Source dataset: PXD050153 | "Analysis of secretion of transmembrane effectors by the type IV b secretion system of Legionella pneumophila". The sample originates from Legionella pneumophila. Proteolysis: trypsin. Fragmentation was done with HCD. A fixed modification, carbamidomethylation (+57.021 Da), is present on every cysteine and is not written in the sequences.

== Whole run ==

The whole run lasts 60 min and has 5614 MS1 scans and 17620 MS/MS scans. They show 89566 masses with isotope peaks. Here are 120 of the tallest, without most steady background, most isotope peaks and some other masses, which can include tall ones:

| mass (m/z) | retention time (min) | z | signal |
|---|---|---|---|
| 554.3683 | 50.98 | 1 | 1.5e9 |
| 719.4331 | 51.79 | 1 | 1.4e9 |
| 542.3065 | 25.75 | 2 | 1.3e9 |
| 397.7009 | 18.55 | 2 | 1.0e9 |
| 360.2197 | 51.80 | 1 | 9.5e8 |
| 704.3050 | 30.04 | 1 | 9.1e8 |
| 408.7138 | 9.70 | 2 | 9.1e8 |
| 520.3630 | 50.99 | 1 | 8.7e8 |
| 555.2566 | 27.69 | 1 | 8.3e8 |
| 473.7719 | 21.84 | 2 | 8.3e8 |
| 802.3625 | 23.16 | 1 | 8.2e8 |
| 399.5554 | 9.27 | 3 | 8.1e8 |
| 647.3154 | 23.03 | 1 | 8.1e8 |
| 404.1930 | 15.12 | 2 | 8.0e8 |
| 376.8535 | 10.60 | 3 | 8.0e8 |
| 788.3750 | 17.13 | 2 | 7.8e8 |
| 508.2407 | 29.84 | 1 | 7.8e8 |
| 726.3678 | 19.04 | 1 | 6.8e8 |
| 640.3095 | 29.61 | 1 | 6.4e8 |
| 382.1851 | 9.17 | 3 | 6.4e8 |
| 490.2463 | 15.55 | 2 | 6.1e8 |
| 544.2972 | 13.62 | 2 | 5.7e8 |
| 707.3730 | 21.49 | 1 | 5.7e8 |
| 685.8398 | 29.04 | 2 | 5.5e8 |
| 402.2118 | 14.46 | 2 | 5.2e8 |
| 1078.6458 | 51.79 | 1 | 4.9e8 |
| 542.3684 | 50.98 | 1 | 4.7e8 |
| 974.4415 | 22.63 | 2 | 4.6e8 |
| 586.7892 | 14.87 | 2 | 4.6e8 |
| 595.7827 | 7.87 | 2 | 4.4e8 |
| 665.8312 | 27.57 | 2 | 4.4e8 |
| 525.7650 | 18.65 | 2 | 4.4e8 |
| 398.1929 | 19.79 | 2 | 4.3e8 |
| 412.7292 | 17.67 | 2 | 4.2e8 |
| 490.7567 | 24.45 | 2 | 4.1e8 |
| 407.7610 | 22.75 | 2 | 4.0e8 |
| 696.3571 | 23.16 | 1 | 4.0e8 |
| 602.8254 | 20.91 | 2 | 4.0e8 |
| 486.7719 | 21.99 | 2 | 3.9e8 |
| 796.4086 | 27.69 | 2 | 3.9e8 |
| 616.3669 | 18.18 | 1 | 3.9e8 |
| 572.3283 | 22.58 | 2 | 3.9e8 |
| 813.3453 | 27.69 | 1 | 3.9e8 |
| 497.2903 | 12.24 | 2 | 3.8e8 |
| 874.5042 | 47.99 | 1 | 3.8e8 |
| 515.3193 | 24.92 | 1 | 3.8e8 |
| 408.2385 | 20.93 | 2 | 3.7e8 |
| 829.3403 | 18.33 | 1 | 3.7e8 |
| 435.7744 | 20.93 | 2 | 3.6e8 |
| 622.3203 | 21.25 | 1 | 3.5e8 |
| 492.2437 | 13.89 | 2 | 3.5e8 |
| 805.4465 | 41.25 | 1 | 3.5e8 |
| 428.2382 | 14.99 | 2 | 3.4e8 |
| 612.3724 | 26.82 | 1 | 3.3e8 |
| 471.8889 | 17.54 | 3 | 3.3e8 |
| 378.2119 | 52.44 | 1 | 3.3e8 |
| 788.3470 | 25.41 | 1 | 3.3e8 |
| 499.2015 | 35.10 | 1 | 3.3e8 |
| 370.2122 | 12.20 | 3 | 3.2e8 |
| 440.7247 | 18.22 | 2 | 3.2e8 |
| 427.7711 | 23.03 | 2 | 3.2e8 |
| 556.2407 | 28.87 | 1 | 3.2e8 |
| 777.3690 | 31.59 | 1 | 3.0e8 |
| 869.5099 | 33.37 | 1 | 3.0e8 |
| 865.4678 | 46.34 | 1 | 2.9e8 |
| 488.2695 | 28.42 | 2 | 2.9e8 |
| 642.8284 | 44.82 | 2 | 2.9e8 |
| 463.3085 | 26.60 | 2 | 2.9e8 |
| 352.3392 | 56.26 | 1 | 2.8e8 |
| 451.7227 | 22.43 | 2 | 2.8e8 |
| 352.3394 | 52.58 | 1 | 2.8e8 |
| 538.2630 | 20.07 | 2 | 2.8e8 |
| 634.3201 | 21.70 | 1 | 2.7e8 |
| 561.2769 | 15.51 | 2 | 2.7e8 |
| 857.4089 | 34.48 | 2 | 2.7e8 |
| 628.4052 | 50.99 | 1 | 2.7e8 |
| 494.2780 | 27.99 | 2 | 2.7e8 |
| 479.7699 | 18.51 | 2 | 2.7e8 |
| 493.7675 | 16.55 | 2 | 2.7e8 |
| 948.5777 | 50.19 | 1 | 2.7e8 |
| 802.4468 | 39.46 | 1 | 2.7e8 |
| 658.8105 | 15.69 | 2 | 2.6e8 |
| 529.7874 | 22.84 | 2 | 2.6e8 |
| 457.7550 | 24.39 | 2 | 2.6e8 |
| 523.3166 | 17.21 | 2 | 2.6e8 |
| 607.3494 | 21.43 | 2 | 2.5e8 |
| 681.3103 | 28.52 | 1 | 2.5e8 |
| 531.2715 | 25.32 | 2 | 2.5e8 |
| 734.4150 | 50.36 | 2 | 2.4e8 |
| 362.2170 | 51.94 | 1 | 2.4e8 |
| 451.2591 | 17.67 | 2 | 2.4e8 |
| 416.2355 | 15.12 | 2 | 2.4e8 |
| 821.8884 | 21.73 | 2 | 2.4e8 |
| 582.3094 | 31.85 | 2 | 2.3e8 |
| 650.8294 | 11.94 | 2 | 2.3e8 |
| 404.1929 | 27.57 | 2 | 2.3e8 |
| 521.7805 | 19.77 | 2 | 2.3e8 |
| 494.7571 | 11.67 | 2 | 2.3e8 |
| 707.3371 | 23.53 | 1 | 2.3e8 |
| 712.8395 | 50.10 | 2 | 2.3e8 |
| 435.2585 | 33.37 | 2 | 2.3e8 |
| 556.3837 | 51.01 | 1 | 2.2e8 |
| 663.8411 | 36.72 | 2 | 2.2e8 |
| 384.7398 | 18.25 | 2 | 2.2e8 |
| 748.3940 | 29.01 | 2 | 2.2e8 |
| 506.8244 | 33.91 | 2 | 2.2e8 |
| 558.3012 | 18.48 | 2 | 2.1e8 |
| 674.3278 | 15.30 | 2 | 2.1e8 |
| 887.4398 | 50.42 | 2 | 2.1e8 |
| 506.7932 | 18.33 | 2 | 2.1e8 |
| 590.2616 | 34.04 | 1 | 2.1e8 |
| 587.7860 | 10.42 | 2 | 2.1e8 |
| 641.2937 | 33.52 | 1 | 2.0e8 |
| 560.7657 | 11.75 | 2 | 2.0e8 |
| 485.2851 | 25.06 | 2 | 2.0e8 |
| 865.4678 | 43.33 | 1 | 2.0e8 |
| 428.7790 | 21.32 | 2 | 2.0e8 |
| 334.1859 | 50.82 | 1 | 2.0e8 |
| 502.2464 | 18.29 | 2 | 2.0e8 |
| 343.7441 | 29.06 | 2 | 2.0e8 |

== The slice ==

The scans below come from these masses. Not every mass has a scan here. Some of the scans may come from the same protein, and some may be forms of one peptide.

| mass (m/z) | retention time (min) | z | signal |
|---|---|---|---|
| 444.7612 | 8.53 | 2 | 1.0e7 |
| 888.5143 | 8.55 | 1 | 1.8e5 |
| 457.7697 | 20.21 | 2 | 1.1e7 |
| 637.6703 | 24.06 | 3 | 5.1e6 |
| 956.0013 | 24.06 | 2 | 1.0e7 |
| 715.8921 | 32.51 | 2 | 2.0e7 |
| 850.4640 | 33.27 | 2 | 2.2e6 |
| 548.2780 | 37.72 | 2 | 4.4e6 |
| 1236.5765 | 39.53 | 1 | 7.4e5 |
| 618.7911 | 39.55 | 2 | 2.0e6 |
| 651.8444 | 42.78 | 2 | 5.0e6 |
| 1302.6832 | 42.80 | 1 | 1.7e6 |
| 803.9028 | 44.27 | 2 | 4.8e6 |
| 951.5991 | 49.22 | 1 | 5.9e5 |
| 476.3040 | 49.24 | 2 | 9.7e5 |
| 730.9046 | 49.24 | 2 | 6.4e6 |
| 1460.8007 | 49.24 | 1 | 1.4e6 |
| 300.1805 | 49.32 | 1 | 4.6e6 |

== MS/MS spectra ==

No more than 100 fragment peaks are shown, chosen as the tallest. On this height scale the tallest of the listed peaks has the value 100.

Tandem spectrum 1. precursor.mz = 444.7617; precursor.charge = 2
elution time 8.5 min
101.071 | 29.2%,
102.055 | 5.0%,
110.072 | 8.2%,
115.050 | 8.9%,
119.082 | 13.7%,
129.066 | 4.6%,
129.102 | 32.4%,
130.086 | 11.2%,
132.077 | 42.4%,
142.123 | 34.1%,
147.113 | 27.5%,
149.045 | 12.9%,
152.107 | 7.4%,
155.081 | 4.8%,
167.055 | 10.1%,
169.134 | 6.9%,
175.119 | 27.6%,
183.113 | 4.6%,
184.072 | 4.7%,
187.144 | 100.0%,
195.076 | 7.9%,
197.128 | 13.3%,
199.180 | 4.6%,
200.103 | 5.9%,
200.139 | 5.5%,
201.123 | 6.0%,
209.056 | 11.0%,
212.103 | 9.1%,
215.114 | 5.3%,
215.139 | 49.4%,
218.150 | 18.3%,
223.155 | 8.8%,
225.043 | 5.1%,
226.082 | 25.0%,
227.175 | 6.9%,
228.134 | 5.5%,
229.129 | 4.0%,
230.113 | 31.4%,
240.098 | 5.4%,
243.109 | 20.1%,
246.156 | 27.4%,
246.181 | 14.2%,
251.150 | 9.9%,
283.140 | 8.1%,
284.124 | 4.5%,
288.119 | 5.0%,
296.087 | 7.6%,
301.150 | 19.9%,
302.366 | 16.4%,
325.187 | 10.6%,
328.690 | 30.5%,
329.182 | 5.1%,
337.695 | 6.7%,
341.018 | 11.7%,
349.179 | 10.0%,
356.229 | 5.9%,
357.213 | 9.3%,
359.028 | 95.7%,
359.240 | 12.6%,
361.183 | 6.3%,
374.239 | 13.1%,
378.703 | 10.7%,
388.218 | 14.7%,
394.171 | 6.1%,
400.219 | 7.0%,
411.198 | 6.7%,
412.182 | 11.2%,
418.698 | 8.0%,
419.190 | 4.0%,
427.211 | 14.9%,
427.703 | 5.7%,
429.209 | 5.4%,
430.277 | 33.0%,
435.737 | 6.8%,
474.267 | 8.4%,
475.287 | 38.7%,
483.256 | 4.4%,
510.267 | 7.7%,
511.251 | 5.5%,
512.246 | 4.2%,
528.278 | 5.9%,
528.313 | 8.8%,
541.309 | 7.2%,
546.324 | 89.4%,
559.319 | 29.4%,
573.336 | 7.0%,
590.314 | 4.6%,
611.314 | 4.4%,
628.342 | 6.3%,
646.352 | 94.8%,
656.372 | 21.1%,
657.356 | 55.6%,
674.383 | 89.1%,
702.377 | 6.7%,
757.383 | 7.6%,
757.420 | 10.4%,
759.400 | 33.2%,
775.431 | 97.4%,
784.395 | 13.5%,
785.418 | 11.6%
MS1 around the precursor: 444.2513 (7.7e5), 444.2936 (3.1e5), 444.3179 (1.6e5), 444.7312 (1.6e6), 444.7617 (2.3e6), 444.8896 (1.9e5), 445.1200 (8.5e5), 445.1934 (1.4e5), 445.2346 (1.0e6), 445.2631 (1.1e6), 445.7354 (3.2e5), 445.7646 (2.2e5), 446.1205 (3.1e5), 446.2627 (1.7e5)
Plausible peptides:
#1 ITQATQVK (confidence 0.99)
From: Do family serine endopeptidase (JBJ86_02010, A0AAN5PFR8)
Fragment ions: 101.071 is imm. Q; 129.102 is y1-H2O; 130.086 is y1-NH3; 147.113 is y1; 187.144 is a2; 197.128 is b2-H2O; 200.103 is QA internal; 200.139 is QV-CO internal; 212.103 is TQ-H2O internal; 215.139 is b2; 228.134 is QV internal; 230.113 is TQ internal; 246.181 is y2; 283.140 is TQA-H2O internal; 301.150 is TQA internal; 325.187 is b3-H2O; 328.690 is y6-H2O^2+; 329.182 is y6-NH3^2+; 337.695 is y6^2+; 356.229 is y3-H2O; 357.213 is y3-NH3; 374.239 is y3; 388.218 is y7^2+; 400.219 is ATQV internal; 429.209 is QATQ internal; 475.287 is y4; 528.313 is y5-H2O; 546.324 is y5; 656.372 is y6-H2O; 657.356 is y6-NH3; 674.383 is y6; 757.420 is y7-H2O; 775.431 is y7

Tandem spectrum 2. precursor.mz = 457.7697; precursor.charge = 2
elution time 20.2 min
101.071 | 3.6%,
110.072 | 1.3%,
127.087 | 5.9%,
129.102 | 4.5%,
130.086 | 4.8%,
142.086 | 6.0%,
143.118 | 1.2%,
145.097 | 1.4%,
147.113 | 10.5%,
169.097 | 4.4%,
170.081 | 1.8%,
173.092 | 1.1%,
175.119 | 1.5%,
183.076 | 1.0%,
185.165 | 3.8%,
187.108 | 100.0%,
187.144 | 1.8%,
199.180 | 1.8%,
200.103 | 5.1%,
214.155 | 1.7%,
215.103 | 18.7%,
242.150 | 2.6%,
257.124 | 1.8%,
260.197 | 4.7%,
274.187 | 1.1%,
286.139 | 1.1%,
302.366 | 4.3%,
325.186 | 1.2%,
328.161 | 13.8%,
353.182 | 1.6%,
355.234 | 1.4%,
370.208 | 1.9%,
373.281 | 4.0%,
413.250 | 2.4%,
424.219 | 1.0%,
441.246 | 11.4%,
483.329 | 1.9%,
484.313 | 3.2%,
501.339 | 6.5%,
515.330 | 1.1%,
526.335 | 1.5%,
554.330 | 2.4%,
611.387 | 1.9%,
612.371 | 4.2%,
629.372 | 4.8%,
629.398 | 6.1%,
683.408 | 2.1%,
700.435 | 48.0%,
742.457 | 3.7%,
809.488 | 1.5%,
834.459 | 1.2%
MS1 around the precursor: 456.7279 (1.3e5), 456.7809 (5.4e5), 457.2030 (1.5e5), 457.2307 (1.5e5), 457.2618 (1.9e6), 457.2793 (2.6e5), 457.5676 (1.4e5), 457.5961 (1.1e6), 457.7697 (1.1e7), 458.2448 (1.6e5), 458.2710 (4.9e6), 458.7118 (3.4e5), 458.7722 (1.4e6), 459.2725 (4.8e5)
Plausible peptides:
#1 DVAQQIIK (confidence 0.99)
From: Do family serine endopeptidase (JBJ86_02010, A0AAN5PFR8)
Fragment ions: 101.071 is imm. Q; 129.102 is y1-H2O; 130.086 is y1-NH3; 147.113 is y1; 187.108 is a2; 200.103 is AQ internal; 214.155 is QI-CO internal; 215.103 is b2; 242.150 is QI internal; 257.124 is QQ internal; 260.197 is y2; 286.139 is b3; 328.161 is AQQ internal; 355.234 is QII internal; 370.208 is QQI internal; 373.281 is y3; 441.246 is AQQI internal; 483.329 is y4-H2O; 484.313 is y4-NH3; 501.339 is y4; 612.371 is y5-NH3; 629.398 is y5; 683.408 is y6-NH3; 700.435 is y6

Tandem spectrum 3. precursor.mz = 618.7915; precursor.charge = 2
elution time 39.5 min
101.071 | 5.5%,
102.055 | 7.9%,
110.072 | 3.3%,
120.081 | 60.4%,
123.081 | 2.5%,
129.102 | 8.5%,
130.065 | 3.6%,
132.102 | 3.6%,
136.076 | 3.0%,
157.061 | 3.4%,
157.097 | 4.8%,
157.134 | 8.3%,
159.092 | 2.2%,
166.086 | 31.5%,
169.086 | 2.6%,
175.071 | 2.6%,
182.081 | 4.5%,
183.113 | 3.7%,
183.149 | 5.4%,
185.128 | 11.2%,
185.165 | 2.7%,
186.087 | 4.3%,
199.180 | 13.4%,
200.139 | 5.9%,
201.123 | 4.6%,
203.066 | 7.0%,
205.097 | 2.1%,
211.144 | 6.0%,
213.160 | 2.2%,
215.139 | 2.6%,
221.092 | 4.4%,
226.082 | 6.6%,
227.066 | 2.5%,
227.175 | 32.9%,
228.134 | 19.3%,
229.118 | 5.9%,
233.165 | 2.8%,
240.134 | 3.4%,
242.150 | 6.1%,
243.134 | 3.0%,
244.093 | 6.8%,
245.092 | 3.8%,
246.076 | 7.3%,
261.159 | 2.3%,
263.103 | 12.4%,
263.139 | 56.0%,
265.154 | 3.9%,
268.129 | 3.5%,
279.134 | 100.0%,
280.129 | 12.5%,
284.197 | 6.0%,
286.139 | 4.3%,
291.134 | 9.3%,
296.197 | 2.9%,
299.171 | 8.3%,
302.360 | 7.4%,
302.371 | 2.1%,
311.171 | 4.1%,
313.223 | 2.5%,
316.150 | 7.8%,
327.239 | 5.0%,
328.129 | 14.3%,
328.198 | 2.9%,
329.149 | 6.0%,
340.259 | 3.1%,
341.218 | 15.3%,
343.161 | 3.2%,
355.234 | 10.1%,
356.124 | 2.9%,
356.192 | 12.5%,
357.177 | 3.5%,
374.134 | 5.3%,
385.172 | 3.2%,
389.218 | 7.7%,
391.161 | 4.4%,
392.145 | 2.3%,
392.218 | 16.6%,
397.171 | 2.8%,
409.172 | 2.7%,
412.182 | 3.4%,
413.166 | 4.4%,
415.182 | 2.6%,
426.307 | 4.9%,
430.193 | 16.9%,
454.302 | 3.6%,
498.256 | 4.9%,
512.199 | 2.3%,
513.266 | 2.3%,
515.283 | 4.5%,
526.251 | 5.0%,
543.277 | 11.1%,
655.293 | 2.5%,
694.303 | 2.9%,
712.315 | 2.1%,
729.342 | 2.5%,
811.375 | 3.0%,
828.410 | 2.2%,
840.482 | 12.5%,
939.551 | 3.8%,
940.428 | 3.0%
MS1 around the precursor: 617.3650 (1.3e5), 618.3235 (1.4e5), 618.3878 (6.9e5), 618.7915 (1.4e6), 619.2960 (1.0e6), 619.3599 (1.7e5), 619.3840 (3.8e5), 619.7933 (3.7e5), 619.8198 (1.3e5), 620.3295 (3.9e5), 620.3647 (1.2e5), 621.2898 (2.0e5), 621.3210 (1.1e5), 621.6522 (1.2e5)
Plausible peptides:
#1 SDLNIEGVENF (confidence 0.99)
From: Do family serine endopeptidase (JBJ86_02010, A0AAN5PFR8)
Fragment ions: 102.055 is imm. E; 120.081 is imm. F; 166.086 is y1; 175.071 is a2; 203.066 is b2; 263.103 is y2-NH3; 268.129 is EGV-H2O internal; 280.129 is y2; 286.139 is EGV internal; 316.150 is b3; 341.218 is LNI internal; 343.161 is DLN internal; 357.177 is NIE internal; 391.161 is y3-H2O; 392.145 is y3-NH3; 409.172 is y3; 412.182 is b4-H2O; 413.166 is b4-NH3; 415.182 is EGVE internal; 430.193 is b4; 515.283 is a5; 526.251 is b5-NH3; 543.277 is b5; 655.293 is b6-NH3; 694.303 is y6; 712.315 is b7-NH3; 729.342 is b7; 811.375 is b8-NH3; 828.410 is b8; 940.428 is b9-NH3

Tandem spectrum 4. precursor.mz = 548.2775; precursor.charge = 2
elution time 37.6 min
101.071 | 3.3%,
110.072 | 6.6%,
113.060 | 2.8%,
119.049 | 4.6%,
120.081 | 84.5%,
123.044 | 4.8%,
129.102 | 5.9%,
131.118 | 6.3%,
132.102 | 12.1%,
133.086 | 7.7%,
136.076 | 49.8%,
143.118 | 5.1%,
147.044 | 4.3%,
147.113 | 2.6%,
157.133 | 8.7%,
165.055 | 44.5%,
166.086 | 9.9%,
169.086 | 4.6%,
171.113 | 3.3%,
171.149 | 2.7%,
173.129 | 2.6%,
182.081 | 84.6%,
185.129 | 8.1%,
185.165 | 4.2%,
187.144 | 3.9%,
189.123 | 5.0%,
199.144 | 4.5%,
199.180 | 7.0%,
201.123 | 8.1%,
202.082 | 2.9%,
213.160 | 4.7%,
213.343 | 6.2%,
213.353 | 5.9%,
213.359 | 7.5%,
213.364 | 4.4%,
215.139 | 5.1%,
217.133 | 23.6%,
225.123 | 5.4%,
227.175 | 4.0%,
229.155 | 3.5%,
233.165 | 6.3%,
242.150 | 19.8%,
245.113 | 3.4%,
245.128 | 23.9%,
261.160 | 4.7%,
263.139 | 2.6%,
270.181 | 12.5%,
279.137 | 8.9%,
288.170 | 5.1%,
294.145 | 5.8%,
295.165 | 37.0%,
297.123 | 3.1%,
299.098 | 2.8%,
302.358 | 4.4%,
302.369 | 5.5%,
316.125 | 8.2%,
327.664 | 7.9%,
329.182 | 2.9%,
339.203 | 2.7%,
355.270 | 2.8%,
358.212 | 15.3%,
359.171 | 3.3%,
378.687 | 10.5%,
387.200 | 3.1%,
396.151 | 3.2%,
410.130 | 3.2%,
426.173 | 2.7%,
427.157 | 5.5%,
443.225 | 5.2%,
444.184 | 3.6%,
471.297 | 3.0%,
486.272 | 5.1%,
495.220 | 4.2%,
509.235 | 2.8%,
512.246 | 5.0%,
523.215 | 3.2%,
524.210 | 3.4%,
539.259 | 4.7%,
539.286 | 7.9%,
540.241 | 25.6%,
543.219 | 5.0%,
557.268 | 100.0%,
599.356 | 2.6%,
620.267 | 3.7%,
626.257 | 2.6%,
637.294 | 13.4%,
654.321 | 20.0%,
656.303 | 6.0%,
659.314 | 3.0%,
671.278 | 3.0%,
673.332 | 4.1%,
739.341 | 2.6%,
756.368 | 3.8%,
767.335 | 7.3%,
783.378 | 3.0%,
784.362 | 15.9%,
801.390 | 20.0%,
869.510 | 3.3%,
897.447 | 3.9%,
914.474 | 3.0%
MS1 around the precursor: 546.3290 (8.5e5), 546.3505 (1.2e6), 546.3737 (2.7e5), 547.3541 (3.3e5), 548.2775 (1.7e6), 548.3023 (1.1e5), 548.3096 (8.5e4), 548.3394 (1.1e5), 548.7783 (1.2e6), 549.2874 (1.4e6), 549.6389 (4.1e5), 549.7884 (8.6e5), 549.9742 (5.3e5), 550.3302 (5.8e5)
Plausible peptides:
#1 LQSNNPFLY (confidence 0.99)
From: Do family serine endopeptidase (JBJ86_02010, A0AAN5PFR8)
Fragment ions: 101.071 is imm. Q; 120.081 is imm. F; 136.076 is imm. Y; 182.081 is y1; 202.082 is SN internal; 217.133 is PF-CO internal; 225.123 is b2-NH3; 233.165 is FL-CO internal; 242.150 is b2; 245.128 is PF internal; 261.160 is FL internal; 295.165 is y2; 316.125 is SNN internal; 329.182 is b3; 358.212 is PFL internal; 359.171 is NPF internal; 443.225 is b4; 444.184 is QSNN internal; 539.259 is b5-H2O; 539.286 is y4; 540.241 is b5-NH3; 557.268 is b5; 637.294 is b6-NH3; 654.321 is b6; 783.378 is b7-H2O; 784.362 is b7-NH3; 801.390 is b7; 897.447 is b8-NH3; 914.474 is b8

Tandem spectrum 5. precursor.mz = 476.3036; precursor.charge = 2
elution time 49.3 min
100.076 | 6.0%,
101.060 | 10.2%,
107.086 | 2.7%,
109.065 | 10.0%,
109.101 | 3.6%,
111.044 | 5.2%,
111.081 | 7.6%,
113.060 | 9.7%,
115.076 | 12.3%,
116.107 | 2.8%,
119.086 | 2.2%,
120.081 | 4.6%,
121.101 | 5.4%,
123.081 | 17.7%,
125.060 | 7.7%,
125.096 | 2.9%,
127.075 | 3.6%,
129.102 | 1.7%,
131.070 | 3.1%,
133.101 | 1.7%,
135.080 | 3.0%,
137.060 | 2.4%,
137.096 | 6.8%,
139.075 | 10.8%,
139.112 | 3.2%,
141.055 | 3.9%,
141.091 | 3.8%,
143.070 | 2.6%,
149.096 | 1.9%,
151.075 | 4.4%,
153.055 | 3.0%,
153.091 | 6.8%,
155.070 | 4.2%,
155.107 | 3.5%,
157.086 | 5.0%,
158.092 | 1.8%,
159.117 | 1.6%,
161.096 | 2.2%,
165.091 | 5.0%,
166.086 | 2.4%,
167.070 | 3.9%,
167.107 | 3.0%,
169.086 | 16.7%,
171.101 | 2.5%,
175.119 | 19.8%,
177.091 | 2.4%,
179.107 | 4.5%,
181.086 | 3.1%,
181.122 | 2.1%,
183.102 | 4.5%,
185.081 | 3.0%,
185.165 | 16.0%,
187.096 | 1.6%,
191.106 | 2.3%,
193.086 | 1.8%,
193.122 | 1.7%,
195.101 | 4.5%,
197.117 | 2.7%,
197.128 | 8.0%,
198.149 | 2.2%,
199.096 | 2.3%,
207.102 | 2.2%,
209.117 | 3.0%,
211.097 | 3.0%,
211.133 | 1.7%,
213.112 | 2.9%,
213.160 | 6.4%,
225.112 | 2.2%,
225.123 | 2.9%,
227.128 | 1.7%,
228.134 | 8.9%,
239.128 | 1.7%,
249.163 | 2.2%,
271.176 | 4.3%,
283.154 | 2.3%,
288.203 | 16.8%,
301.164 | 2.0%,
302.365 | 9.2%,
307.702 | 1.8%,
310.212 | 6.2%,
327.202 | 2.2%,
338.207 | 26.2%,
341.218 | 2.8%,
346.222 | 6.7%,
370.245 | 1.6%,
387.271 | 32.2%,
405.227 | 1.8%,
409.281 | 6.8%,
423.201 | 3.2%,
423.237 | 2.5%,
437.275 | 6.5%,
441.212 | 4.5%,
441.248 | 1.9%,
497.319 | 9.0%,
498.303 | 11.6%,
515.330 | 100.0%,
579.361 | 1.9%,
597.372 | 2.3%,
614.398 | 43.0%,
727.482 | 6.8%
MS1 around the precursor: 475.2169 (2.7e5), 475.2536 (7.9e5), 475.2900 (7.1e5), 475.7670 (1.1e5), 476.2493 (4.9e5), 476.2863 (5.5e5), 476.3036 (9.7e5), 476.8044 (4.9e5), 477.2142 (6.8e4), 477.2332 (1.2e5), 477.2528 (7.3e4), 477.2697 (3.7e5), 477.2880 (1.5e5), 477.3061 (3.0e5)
Plausible peptides:
#1 (pyro)-QLLVQVLR (confidence 0.99)
From: Do family serine endopeptidase (JBJ86_02010, A0AAN5PFR8)
Fragment ions: 158.092 is y1-NH3; 175.119 is y1; 185.165 is LV-CO internal; 197.128 is a2; 213.160 is LV internal; 225.123 is b2; 228.134 is VQ internal; 271.176 is y2-NH3; 288.203 is y2; 307.702 is y5^2+; 310.212 is a3; 327.202 is VQV internal; 338.207 is b3; 341.218 is LVQ internal; 370.245 is y3-NH3; 387.271 is y3; 409.281 is a4; 437.275 is b4; 497.319 is y4-H2O; 498.303 is y4-NH3; 515.330 is y4; 597.372 is y5-NH3; 614.398 is y5; 727.482 is y6

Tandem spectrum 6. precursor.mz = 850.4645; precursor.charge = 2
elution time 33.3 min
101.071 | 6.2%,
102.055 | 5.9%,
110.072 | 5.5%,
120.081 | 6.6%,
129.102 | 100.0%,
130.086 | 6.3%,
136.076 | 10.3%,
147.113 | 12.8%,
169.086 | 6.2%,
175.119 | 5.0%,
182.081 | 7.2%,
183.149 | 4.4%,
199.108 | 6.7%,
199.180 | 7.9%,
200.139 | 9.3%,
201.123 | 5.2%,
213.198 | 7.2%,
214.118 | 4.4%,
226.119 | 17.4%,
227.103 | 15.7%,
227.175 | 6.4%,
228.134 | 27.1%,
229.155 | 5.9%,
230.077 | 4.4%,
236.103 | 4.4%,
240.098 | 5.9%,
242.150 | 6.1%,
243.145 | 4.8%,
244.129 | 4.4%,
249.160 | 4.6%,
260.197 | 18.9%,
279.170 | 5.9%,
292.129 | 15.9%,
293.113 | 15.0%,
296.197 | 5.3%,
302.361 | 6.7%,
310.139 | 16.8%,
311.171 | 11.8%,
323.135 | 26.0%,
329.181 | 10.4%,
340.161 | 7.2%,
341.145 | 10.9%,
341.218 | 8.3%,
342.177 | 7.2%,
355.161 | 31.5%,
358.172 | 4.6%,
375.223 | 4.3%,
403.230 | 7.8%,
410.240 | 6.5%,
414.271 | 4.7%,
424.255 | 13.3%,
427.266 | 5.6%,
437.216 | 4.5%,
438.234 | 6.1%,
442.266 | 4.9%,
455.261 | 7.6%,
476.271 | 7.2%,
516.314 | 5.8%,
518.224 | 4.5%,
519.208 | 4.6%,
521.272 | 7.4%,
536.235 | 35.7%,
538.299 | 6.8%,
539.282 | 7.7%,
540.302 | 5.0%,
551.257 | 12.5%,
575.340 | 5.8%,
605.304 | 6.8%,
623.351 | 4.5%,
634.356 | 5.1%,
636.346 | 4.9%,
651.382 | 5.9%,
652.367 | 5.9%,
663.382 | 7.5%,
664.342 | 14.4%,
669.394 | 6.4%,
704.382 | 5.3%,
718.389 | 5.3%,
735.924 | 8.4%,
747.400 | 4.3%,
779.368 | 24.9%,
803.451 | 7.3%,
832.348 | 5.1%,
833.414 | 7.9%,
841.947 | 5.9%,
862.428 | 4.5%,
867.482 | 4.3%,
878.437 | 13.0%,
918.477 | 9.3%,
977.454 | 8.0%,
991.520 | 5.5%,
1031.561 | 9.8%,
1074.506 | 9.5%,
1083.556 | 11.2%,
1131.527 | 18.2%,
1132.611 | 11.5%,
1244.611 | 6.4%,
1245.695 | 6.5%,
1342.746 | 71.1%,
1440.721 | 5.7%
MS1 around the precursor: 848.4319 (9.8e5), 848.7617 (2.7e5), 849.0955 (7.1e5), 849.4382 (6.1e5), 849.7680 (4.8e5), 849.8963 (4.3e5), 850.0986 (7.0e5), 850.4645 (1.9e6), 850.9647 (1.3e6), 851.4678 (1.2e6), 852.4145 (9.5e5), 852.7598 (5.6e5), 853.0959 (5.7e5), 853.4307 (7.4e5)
Plausible peptides:
#1 DNKPLTLDVEVTDIK (confidence 0.90)
From: Do family serine endopeptidase (JBJ86_02010, A0AAN5PFR8)
Fragment ions: 102.055 is imm. E; 129.102 is y1-H2O; 130.086 is y1-NH3; 147.113 is y1; 230.077 is b2; 260.197 is y2; 340.161 is b3-H2O; 341.145 is b3-NH3; 358.172 is b3; 375.223 is y3; 437.216 is b4-H2O; 476.271 is y4; 540.302 is PLTLD internal; 575.340 is y5; 623.351 is y11^2+; 704.382 is y6; 735.924 is y13^2+; 803.451 is y7; 841.947 is prec-NH3^2+; 918.477 is y8; 1031.561 is y9; 1132.611 is y10; 1245.695 is y11; 1342.746 is y12; 1440.721 is b13

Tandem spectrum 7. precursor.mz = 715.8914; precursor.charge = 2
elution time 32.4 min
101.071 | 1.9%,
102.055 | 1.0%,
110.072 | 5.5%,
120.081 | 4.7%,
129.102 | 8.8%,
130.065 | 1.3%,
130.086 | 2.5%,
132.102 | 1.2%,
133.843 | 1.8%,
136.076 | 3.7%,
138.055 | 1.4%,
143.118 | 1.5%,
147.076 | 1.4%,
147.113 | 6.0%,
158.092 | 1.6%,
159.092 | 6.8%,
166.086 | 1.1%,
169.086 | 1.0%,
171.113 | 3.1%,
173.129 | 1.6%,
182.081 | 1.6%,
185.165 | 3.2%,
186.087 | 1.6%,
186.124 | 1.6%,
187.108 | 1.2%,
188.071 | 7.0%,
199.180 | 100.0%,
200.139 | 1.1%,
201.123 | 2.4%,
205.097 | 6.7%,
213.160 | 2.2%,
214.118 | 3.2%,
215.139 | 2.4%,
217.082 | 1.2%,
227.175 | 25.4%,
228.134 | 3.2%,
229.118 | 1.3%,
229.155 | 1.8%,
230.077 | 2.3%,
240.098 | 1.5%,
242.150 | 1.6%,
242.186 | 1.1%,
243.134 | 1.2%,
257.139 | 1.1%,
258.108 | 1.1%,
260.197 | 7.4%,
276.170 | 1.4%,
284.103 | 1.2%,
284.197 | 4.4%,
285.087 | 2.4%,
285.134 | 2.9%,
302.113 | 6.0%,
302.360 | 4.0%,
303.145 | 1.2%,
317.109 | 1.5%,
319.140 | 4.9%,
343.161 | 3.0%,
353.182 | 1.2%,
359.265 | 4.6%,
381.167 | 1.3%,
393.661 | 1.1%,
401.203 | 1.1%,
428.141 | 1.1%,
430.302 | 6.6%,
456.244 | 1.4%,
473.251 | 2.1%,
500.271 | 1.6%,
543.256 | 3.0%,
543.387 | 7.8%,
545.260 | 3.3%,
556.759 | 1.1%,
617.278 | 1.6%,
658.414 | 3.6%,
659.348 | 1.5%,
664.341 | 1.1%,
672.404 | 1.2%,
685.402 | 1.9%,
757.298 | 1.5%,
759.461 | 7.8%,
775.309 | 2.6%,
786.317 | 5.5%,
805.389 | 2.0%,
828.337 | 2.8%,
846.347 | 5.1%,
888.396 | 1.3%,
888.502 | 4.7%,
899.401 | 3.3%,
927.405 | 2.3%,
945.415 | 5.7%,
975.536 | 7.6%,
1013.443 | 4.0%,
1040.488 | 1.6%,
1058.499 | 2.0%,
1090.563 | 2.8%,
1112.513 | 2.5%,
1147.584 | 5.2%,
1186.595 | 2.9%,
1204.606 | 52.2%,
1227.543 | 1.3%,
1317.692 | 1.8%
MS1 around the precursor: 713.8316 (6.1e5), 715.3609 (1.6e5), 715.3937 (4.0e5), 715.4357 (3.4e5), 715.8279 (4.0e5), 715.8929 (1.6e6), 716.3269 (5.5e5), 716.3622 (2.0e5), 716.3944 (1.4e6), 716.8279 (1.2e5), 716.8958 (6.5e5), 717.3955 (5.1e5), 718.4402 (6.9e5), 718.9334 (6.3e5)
Plausible peptides:
#1 LIGGDSETDLAVLK (confidence 0.99)
From: Do family serine endopeptidase (JBJ86_02010, A0AAN5PFR8)
Fragment ions: 102.055 is imm. E; 129.102 is y1-H2O; 130.086 is y1-NH3; 143.118 is IG-CO internal; 147.113 is y1; 171.113 is IG internal; 185.165 is VL-CO internal; 199.180 is a2; 201.123 is DL-CO internal; 213.160 is VL internal; 217.082 is SE internal; 227.175 is b2; 228.134 is IGG internal; 229.118 is DL internal; 230.077 is GGD internal; 242.186 is y2-H2O; 260.197 is y2; 284.197 is b3; 317.109 is GGDS internal; 343.161 is IGGD internal; 359.265 is y3; 401.203 is TDLA internal; 430.302 is y4; 456.244 is b5; 543.387 is y5; 658.414 is y6; 659.348 is y13^2+; 759.461 is y7; 888.396 is b9; 888.502 is y8; 975.536 is y9; 1090.563 is y10; 1147.584 is y11; 1186.595 is y12-H2O; 1204.606 is y12; 1317.692 is y13

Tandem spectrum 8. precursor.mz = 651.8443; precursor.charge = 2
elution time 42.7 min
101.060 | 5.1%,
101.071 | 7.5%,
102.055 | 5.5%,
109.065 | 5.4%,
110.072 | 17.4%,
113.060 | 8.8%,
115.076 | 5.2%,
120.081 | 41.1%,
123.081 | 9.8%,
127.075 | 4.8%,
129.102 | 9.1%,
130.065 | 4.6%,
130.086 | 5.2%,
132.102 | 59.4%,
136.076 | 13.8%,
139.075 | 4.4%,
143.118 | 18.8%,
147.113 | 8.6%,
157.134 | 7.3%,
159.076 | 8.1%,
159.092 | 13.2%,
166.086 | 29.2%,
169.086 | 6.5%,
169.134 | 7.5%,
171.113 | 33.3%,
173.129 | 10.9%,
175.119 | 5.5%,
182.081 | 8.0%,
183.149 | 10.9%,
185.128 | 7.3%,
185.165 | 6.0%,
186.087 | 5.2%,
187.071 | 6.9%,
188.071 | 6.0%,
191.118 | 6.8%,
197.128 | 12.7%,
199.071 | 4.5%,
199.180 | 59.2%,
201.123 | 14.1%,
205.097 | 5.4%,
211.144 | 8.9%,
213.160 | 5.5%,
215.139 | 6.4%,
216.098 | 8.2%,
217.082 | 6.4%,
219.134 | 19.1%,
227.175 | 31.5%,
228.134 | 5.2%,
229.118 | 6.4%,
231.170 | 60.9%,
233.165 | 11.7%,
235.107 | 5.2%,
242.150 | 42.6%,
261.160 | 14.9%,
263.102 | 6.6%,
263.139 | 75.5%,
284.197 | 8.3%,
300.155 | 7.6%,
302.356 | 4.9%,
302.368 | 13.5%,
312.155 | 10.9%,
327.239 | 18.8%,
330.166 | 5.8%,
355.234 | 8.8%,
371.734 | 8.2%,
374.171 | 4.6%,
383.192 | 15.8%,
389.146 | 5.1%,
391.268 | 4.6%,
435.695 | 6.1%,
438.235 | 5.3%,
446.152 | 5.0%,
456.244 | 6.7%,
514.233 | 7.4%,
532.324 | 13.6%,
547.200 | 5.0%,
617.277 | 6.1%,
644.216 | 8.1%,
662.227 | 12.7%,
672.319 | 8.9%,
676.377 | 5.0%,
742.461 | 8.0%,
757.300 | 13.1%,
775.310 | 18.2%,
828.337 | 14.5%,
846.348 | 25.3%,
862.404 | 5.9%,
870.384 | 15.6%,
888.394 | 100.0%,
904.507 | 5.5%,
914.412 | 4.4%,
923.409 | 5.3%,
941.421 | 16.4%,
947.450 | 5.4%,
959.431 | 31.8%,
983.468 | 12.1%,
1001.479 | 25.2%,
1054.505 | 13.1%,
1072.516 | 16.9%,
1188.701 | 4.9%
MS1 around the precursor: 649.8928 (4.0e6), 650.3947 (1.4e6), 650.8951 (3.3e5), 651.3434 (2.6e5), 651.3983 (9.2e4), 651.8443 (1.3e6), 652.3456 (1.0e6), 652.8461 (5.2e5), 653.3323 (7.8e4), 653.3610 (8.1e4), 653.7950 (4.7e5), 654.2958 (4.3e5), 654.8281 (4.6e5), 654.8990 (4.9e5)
Compared with scan 7, the neutral mass is about 128.09 Da lighter. The peaks in common include that scan's b2, b3, b5 and b9. Shifted by that mass: that scan's y2 to 132.102 (y1 here), y3 to 231.170 (y2 here).
Plausible peptides:
#1 LIGGDSETDLAVL (confidence 0.99)
From: Do family serine endopeptidase (JBJ86_02010, A0AAN5PFR8)
Fragment ions: 102.055 is imm. E; 132.102 is y1; 199.180 is a2; 213.160 is y2-H2O; 227.175 is b2; 228.134 is IGG internal; 231.170 is y2; 284.197 is b3; 300.155 is DLA internal; 312.155 is TDL-H2O internal; 330.166 is TDL internal; 438.235 is b5-H2O; 456.244 is b5; 672.319 is b7; 870.384 is b9-H2O; 888.394 is b9; 983.468 is b10-H2O; 1001.479 is b10; 1054.505 is b11-H2O; 1072.516 is b11

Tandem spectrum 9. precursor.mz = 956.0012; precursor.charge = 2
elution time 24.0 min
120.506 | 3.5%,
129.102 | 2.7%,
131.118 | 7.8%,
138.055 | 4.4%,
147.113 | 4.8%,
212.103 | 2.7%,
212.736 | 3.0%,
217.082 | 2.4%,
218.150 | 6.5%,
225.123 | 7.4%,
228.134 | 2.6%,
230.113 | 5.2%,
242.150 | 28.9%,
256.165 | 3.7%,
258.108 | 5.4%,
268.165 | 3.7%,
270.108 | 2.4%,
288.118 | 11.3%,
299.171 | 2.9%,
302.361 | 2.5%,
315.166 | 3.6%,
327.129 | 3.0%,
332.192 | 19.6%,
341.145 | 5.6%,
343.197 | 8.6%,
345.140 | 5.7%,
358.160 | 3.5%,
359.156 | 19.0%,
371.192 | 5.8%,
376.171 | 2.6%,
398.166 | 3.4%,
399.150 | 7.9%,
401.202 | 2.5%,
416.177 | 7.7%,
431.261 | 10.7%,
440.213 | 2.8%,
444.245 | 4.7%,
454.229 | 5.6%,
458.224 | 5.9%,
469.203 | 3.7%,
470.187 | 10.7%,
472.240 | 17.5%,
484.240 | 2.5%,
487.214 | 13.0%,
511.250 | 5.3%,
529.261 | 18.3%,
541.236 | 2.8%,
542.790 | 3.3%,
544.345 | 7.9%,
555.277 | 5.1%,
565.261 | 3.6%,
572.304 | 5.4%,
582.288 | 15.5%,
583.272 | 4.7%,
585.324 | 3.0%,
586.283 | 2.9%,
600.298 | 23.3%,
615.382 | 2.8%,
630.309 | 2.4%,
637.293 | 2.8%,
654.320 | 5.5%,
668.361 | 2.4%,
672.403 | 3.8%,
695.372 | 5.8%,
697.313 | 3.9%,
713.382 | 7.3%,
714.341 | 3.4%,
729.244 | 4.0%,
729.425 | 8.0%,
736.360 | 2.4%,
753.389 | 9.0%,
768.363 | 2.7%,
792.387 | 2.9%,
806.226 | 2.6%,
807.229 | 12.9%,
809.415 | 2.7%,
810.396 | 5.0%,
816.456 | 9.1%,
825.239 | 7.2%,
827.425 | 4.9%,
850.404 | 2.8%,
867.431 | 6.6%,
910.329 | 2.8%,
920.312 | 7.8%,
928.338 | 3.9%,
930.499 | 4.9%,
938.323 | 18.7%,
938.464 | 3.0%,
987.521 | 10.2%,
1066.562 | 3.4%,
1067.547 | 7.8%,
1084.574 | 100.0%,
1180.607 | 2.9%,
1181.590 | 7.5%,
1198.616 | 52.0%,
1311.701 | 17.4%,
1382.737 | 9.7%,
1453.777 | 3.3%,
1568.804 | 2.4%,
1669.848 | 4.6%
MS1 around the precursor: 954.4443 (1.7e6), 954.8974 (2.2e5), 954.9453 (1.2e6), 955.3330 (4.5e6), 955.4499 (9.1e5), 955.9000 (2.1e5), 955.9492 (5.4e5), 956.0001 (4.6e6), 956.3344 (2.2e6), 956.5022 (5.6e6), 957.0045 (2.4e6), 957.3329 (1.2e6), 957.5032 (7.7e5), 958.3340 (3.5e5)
Plausible peptides:
#1 IQTDAAINPGNSGGALVNAK (confidence 0.99)
From: Do family serine endopeptidase (JBJ86_02010, A0AAN5PFR8)
Fragment ions: 129.102 is y1-H2O; 147.113 is y1; 212.103 is NP internal; 217.082 is TD internal; 218.150 is y2; 225.123 is b2-NH3; 228.134 is IN internal; 230.113 is QT internal; 242.150 is b2; 256.165 is AAI internal; 258.108 is DAA internal; 270.108 is TDA-H2O internal; 288.118 is TDA internal; 299.171 is AIN internal; 315.166 is y3-NH3; 327.129 is QTD-H2O internal; 332.192 is y3; 343.197 is b3; 345.140 is QTD internal; 359.156 is TDAA internal; 371.192 is DAAI internal; 416.177 is QTDA internal; 431.261 is y4; 440.213 is b4-H2O; 458.224 is b4; 511.250 is b5-H2O; 529.261 is b5; 542.790 is y12^2+; 544.345 is y5; 572.304 is a6; 582.288 is b6-H2O; 583.272 is b6-NH3; 600.298 is b6; 615.382 is y6; 672.403 is y7; 695.372 is b7-H2O; 713.382 is b7; 729.425 is y8; 809.415 is b8-H2O; 810.396 is b8-NH3; 816.456 is y9; 827.425 is b8; 930.499 is y10; 987.521 is y11; 1066.562 is y12-H2O; 1067.547 is y12-NH3; 1084.574 is y12; 1180.607 is y13-H2O; 1181.590 is y13-NH3; 1198.616 is y13; 1311.701 is y14; 1382.737 is y15; 1453.777 is y16; 1568.804 is y17; 1669.848 is y18

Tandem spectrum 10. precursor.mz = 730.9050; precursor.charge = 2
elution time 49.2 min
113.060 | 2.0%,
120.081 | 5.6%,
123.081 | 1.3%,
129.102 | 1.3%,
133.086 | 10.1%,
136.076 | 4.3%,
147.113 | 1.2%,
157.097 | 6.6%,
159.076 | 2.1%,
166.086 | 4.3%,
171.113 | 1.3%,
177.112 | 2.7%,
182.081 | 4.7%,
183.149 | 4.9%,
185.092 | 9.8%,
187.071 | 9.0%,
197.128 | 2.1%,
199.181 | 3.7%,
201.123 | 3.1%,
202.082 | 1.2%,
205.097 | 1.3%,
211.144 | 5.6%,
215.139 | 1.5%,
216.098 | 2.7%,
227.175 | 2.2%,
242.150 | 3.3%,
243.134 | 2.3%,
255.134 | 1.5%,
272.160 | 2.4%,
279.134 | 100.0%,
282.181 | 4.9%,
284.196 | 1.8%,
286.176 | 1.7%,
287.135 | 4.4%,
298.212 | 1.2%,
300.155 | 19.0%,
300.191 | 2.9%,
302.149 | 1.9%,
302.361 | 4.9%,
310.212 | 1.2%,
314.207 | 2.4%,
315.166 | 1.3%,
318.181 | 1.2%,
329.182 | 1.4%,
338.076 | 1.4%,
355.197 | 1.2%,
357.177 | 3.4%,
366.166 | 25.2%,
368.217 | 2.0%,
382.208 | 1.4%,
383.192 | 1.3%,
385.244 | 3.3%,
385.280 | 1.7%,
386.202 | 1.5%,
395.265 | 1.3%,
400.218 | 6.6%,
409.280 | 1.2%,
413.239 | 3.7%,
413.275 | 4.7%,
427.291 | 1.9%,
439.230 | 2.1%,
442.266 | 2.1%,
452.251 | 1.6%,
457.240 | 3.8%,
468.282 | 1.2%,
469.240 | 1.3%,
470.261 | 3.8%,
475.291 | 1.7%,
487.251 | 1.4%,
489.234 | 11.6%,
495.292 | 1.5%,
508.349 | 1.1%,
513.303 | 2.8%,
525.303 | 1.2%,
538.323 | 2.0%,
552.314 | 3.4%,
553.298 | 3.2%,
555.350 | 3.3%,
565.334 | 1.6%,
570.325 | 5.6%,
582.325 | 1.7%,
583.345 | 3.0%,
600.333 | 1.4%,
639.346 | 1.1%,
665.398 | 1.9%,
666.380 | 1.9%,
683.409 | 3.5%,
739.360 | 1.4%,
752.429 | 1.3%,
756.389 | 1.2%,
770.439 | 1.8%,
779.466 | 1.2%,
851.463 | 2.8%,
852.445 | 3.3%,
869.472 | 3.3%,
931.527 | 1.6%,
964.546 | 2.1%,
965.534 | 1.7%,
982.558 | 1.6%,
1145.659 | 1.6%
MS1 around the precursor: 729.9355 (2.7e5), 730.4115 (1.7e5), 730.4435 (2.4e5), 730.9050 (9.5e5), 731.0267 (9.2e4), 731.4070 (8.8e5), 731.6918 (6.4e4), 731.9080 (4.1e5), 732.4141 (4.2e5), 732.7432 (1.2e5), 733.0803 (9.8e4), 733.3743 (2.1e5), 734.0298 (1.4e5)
Plausible peptides:
#1 GELIGINTAIISPY (confidence 0.99)
From: Do family serine endopeptidase (JBJ86_02010, A0AAN5PFR8)
Fragment ions: 136.076 is imm. Y; 157.097 is SP-CO internal; 159.076 is a2; 171.113 is IG internal; 182.081 is y1; 185.092 is SP internal; 187.071 is b2; 199.181 is LI-CO internal; 201.123 is IS internal; 215.139 is EL-CO internal; 216.098 is NT internal; 227.175 is LI internal; 243.134 is EL internal; 272.160 is a3; 279.134 is y2; 284.196 is LIG internal; 286.176 is TAI internal; 287.135 is NTA internal; 298.212 is AII internal; 300.155 is b3; 314.207 is IIS internal; 329.182 is INT internal; 366.166 is y3; 385.244 is a4; 386.202 is GINT internal; 400.218 is INTA internal; 413.239 is b4; 442.266 is a5; 452.251 is b5-H2O; 470.261 is b5; 555.350 is a6; 565.334 is b6-H2O; 583.345 is b6; 851.463 is b9-H2O; 852.445 is b9-NH3; 869.472 is b9; 964.546 is b10-H2O; 965.534 is b10-NH3; 982.558 is b10

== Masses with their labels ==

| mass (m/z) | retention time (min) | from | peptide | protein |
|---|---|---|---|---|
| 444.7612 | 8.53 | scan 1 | ITQATQVK | Do family serine endopeptidase (A0AAN5PFR8) |
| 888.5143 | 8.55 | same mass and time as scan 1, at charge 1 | ITQATQVK | Do family serine endopeptidase (A0AAN5PFR8) |
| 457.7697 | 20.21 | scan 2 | DVAQQIIK | Do family serine endopeptidase (A0AAN5PFR8) |
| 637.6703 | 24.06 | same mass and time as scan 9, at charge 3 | IQTDAAINPGNSGGALVNAK | Do family serine endopeptidase (A0AAN5PFR8) |
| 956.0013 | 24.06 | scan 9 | IQTDAAINPGNSGGALVNAK | Do family serine endopeptidase (A0AAN5PFR8) |
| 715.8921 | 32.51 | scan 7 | LIGGDSETDLAVLK | Do family serine endopeptidase (A0AAN5PFR8) |
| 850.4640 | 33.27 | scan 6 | DNKPLTLDVEVTDIK | Do family serine endopeptidase (A0AAN5PFR8) |
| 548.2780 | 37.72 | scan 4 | LQSNNPFLY | Do family serine endopeptidase (A0AAN5PFR8) |
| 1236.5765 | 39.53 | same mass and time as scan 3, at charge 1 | SDLNIEGVENF | Do family serine endopeptidase (A0AAN5PFR8) |
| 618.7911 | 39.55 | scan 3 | SDLNIEGVENF | Do family serine endopeptidase (A0AAN5PFR8) |
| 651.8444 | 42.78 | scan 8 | LIGGDSETDLAVL | Do family serine endopeptidase (A0AAN5PFR8) |
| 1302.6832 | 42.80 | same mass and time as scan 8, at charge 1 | LIGGDSETDLAVL | Do family serine endopeptidase (A0AAN5PFR8) |
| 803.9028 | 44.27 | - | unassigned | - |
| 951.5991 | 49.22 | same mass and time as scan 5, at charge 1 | (pyro)-QLLVQVLR | Do family serine endopeptidase (A0AAN5PFR8) |
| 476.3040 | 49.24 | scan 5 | (pyro)-QLLVQVLR | Do family serine endopeptidase (A0AAN5PFR8) |
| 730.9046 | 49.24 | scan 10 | GELIGINTAIISPY | Do family serine endopeptidase (A0AAN5PFR8) |
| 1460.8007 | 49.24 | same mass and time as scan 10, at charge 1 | GELIGINTAIISPY | Do family serine endopeptidase (A0AAN5PFR8) |
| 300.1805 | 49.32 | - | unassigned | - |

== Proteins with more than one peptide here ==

- Scans 1, 2, 3, 4, 5, 6, 7, 8, 9 and 10: 10 peptides of Do family serine endopeptidase (JBJ86_02010, A0AAN5PFR8). These scans cover residues 133-146, 198-242, 259-266, 329-336, 355-369, 375-383 and 449-456 of its 466 residues.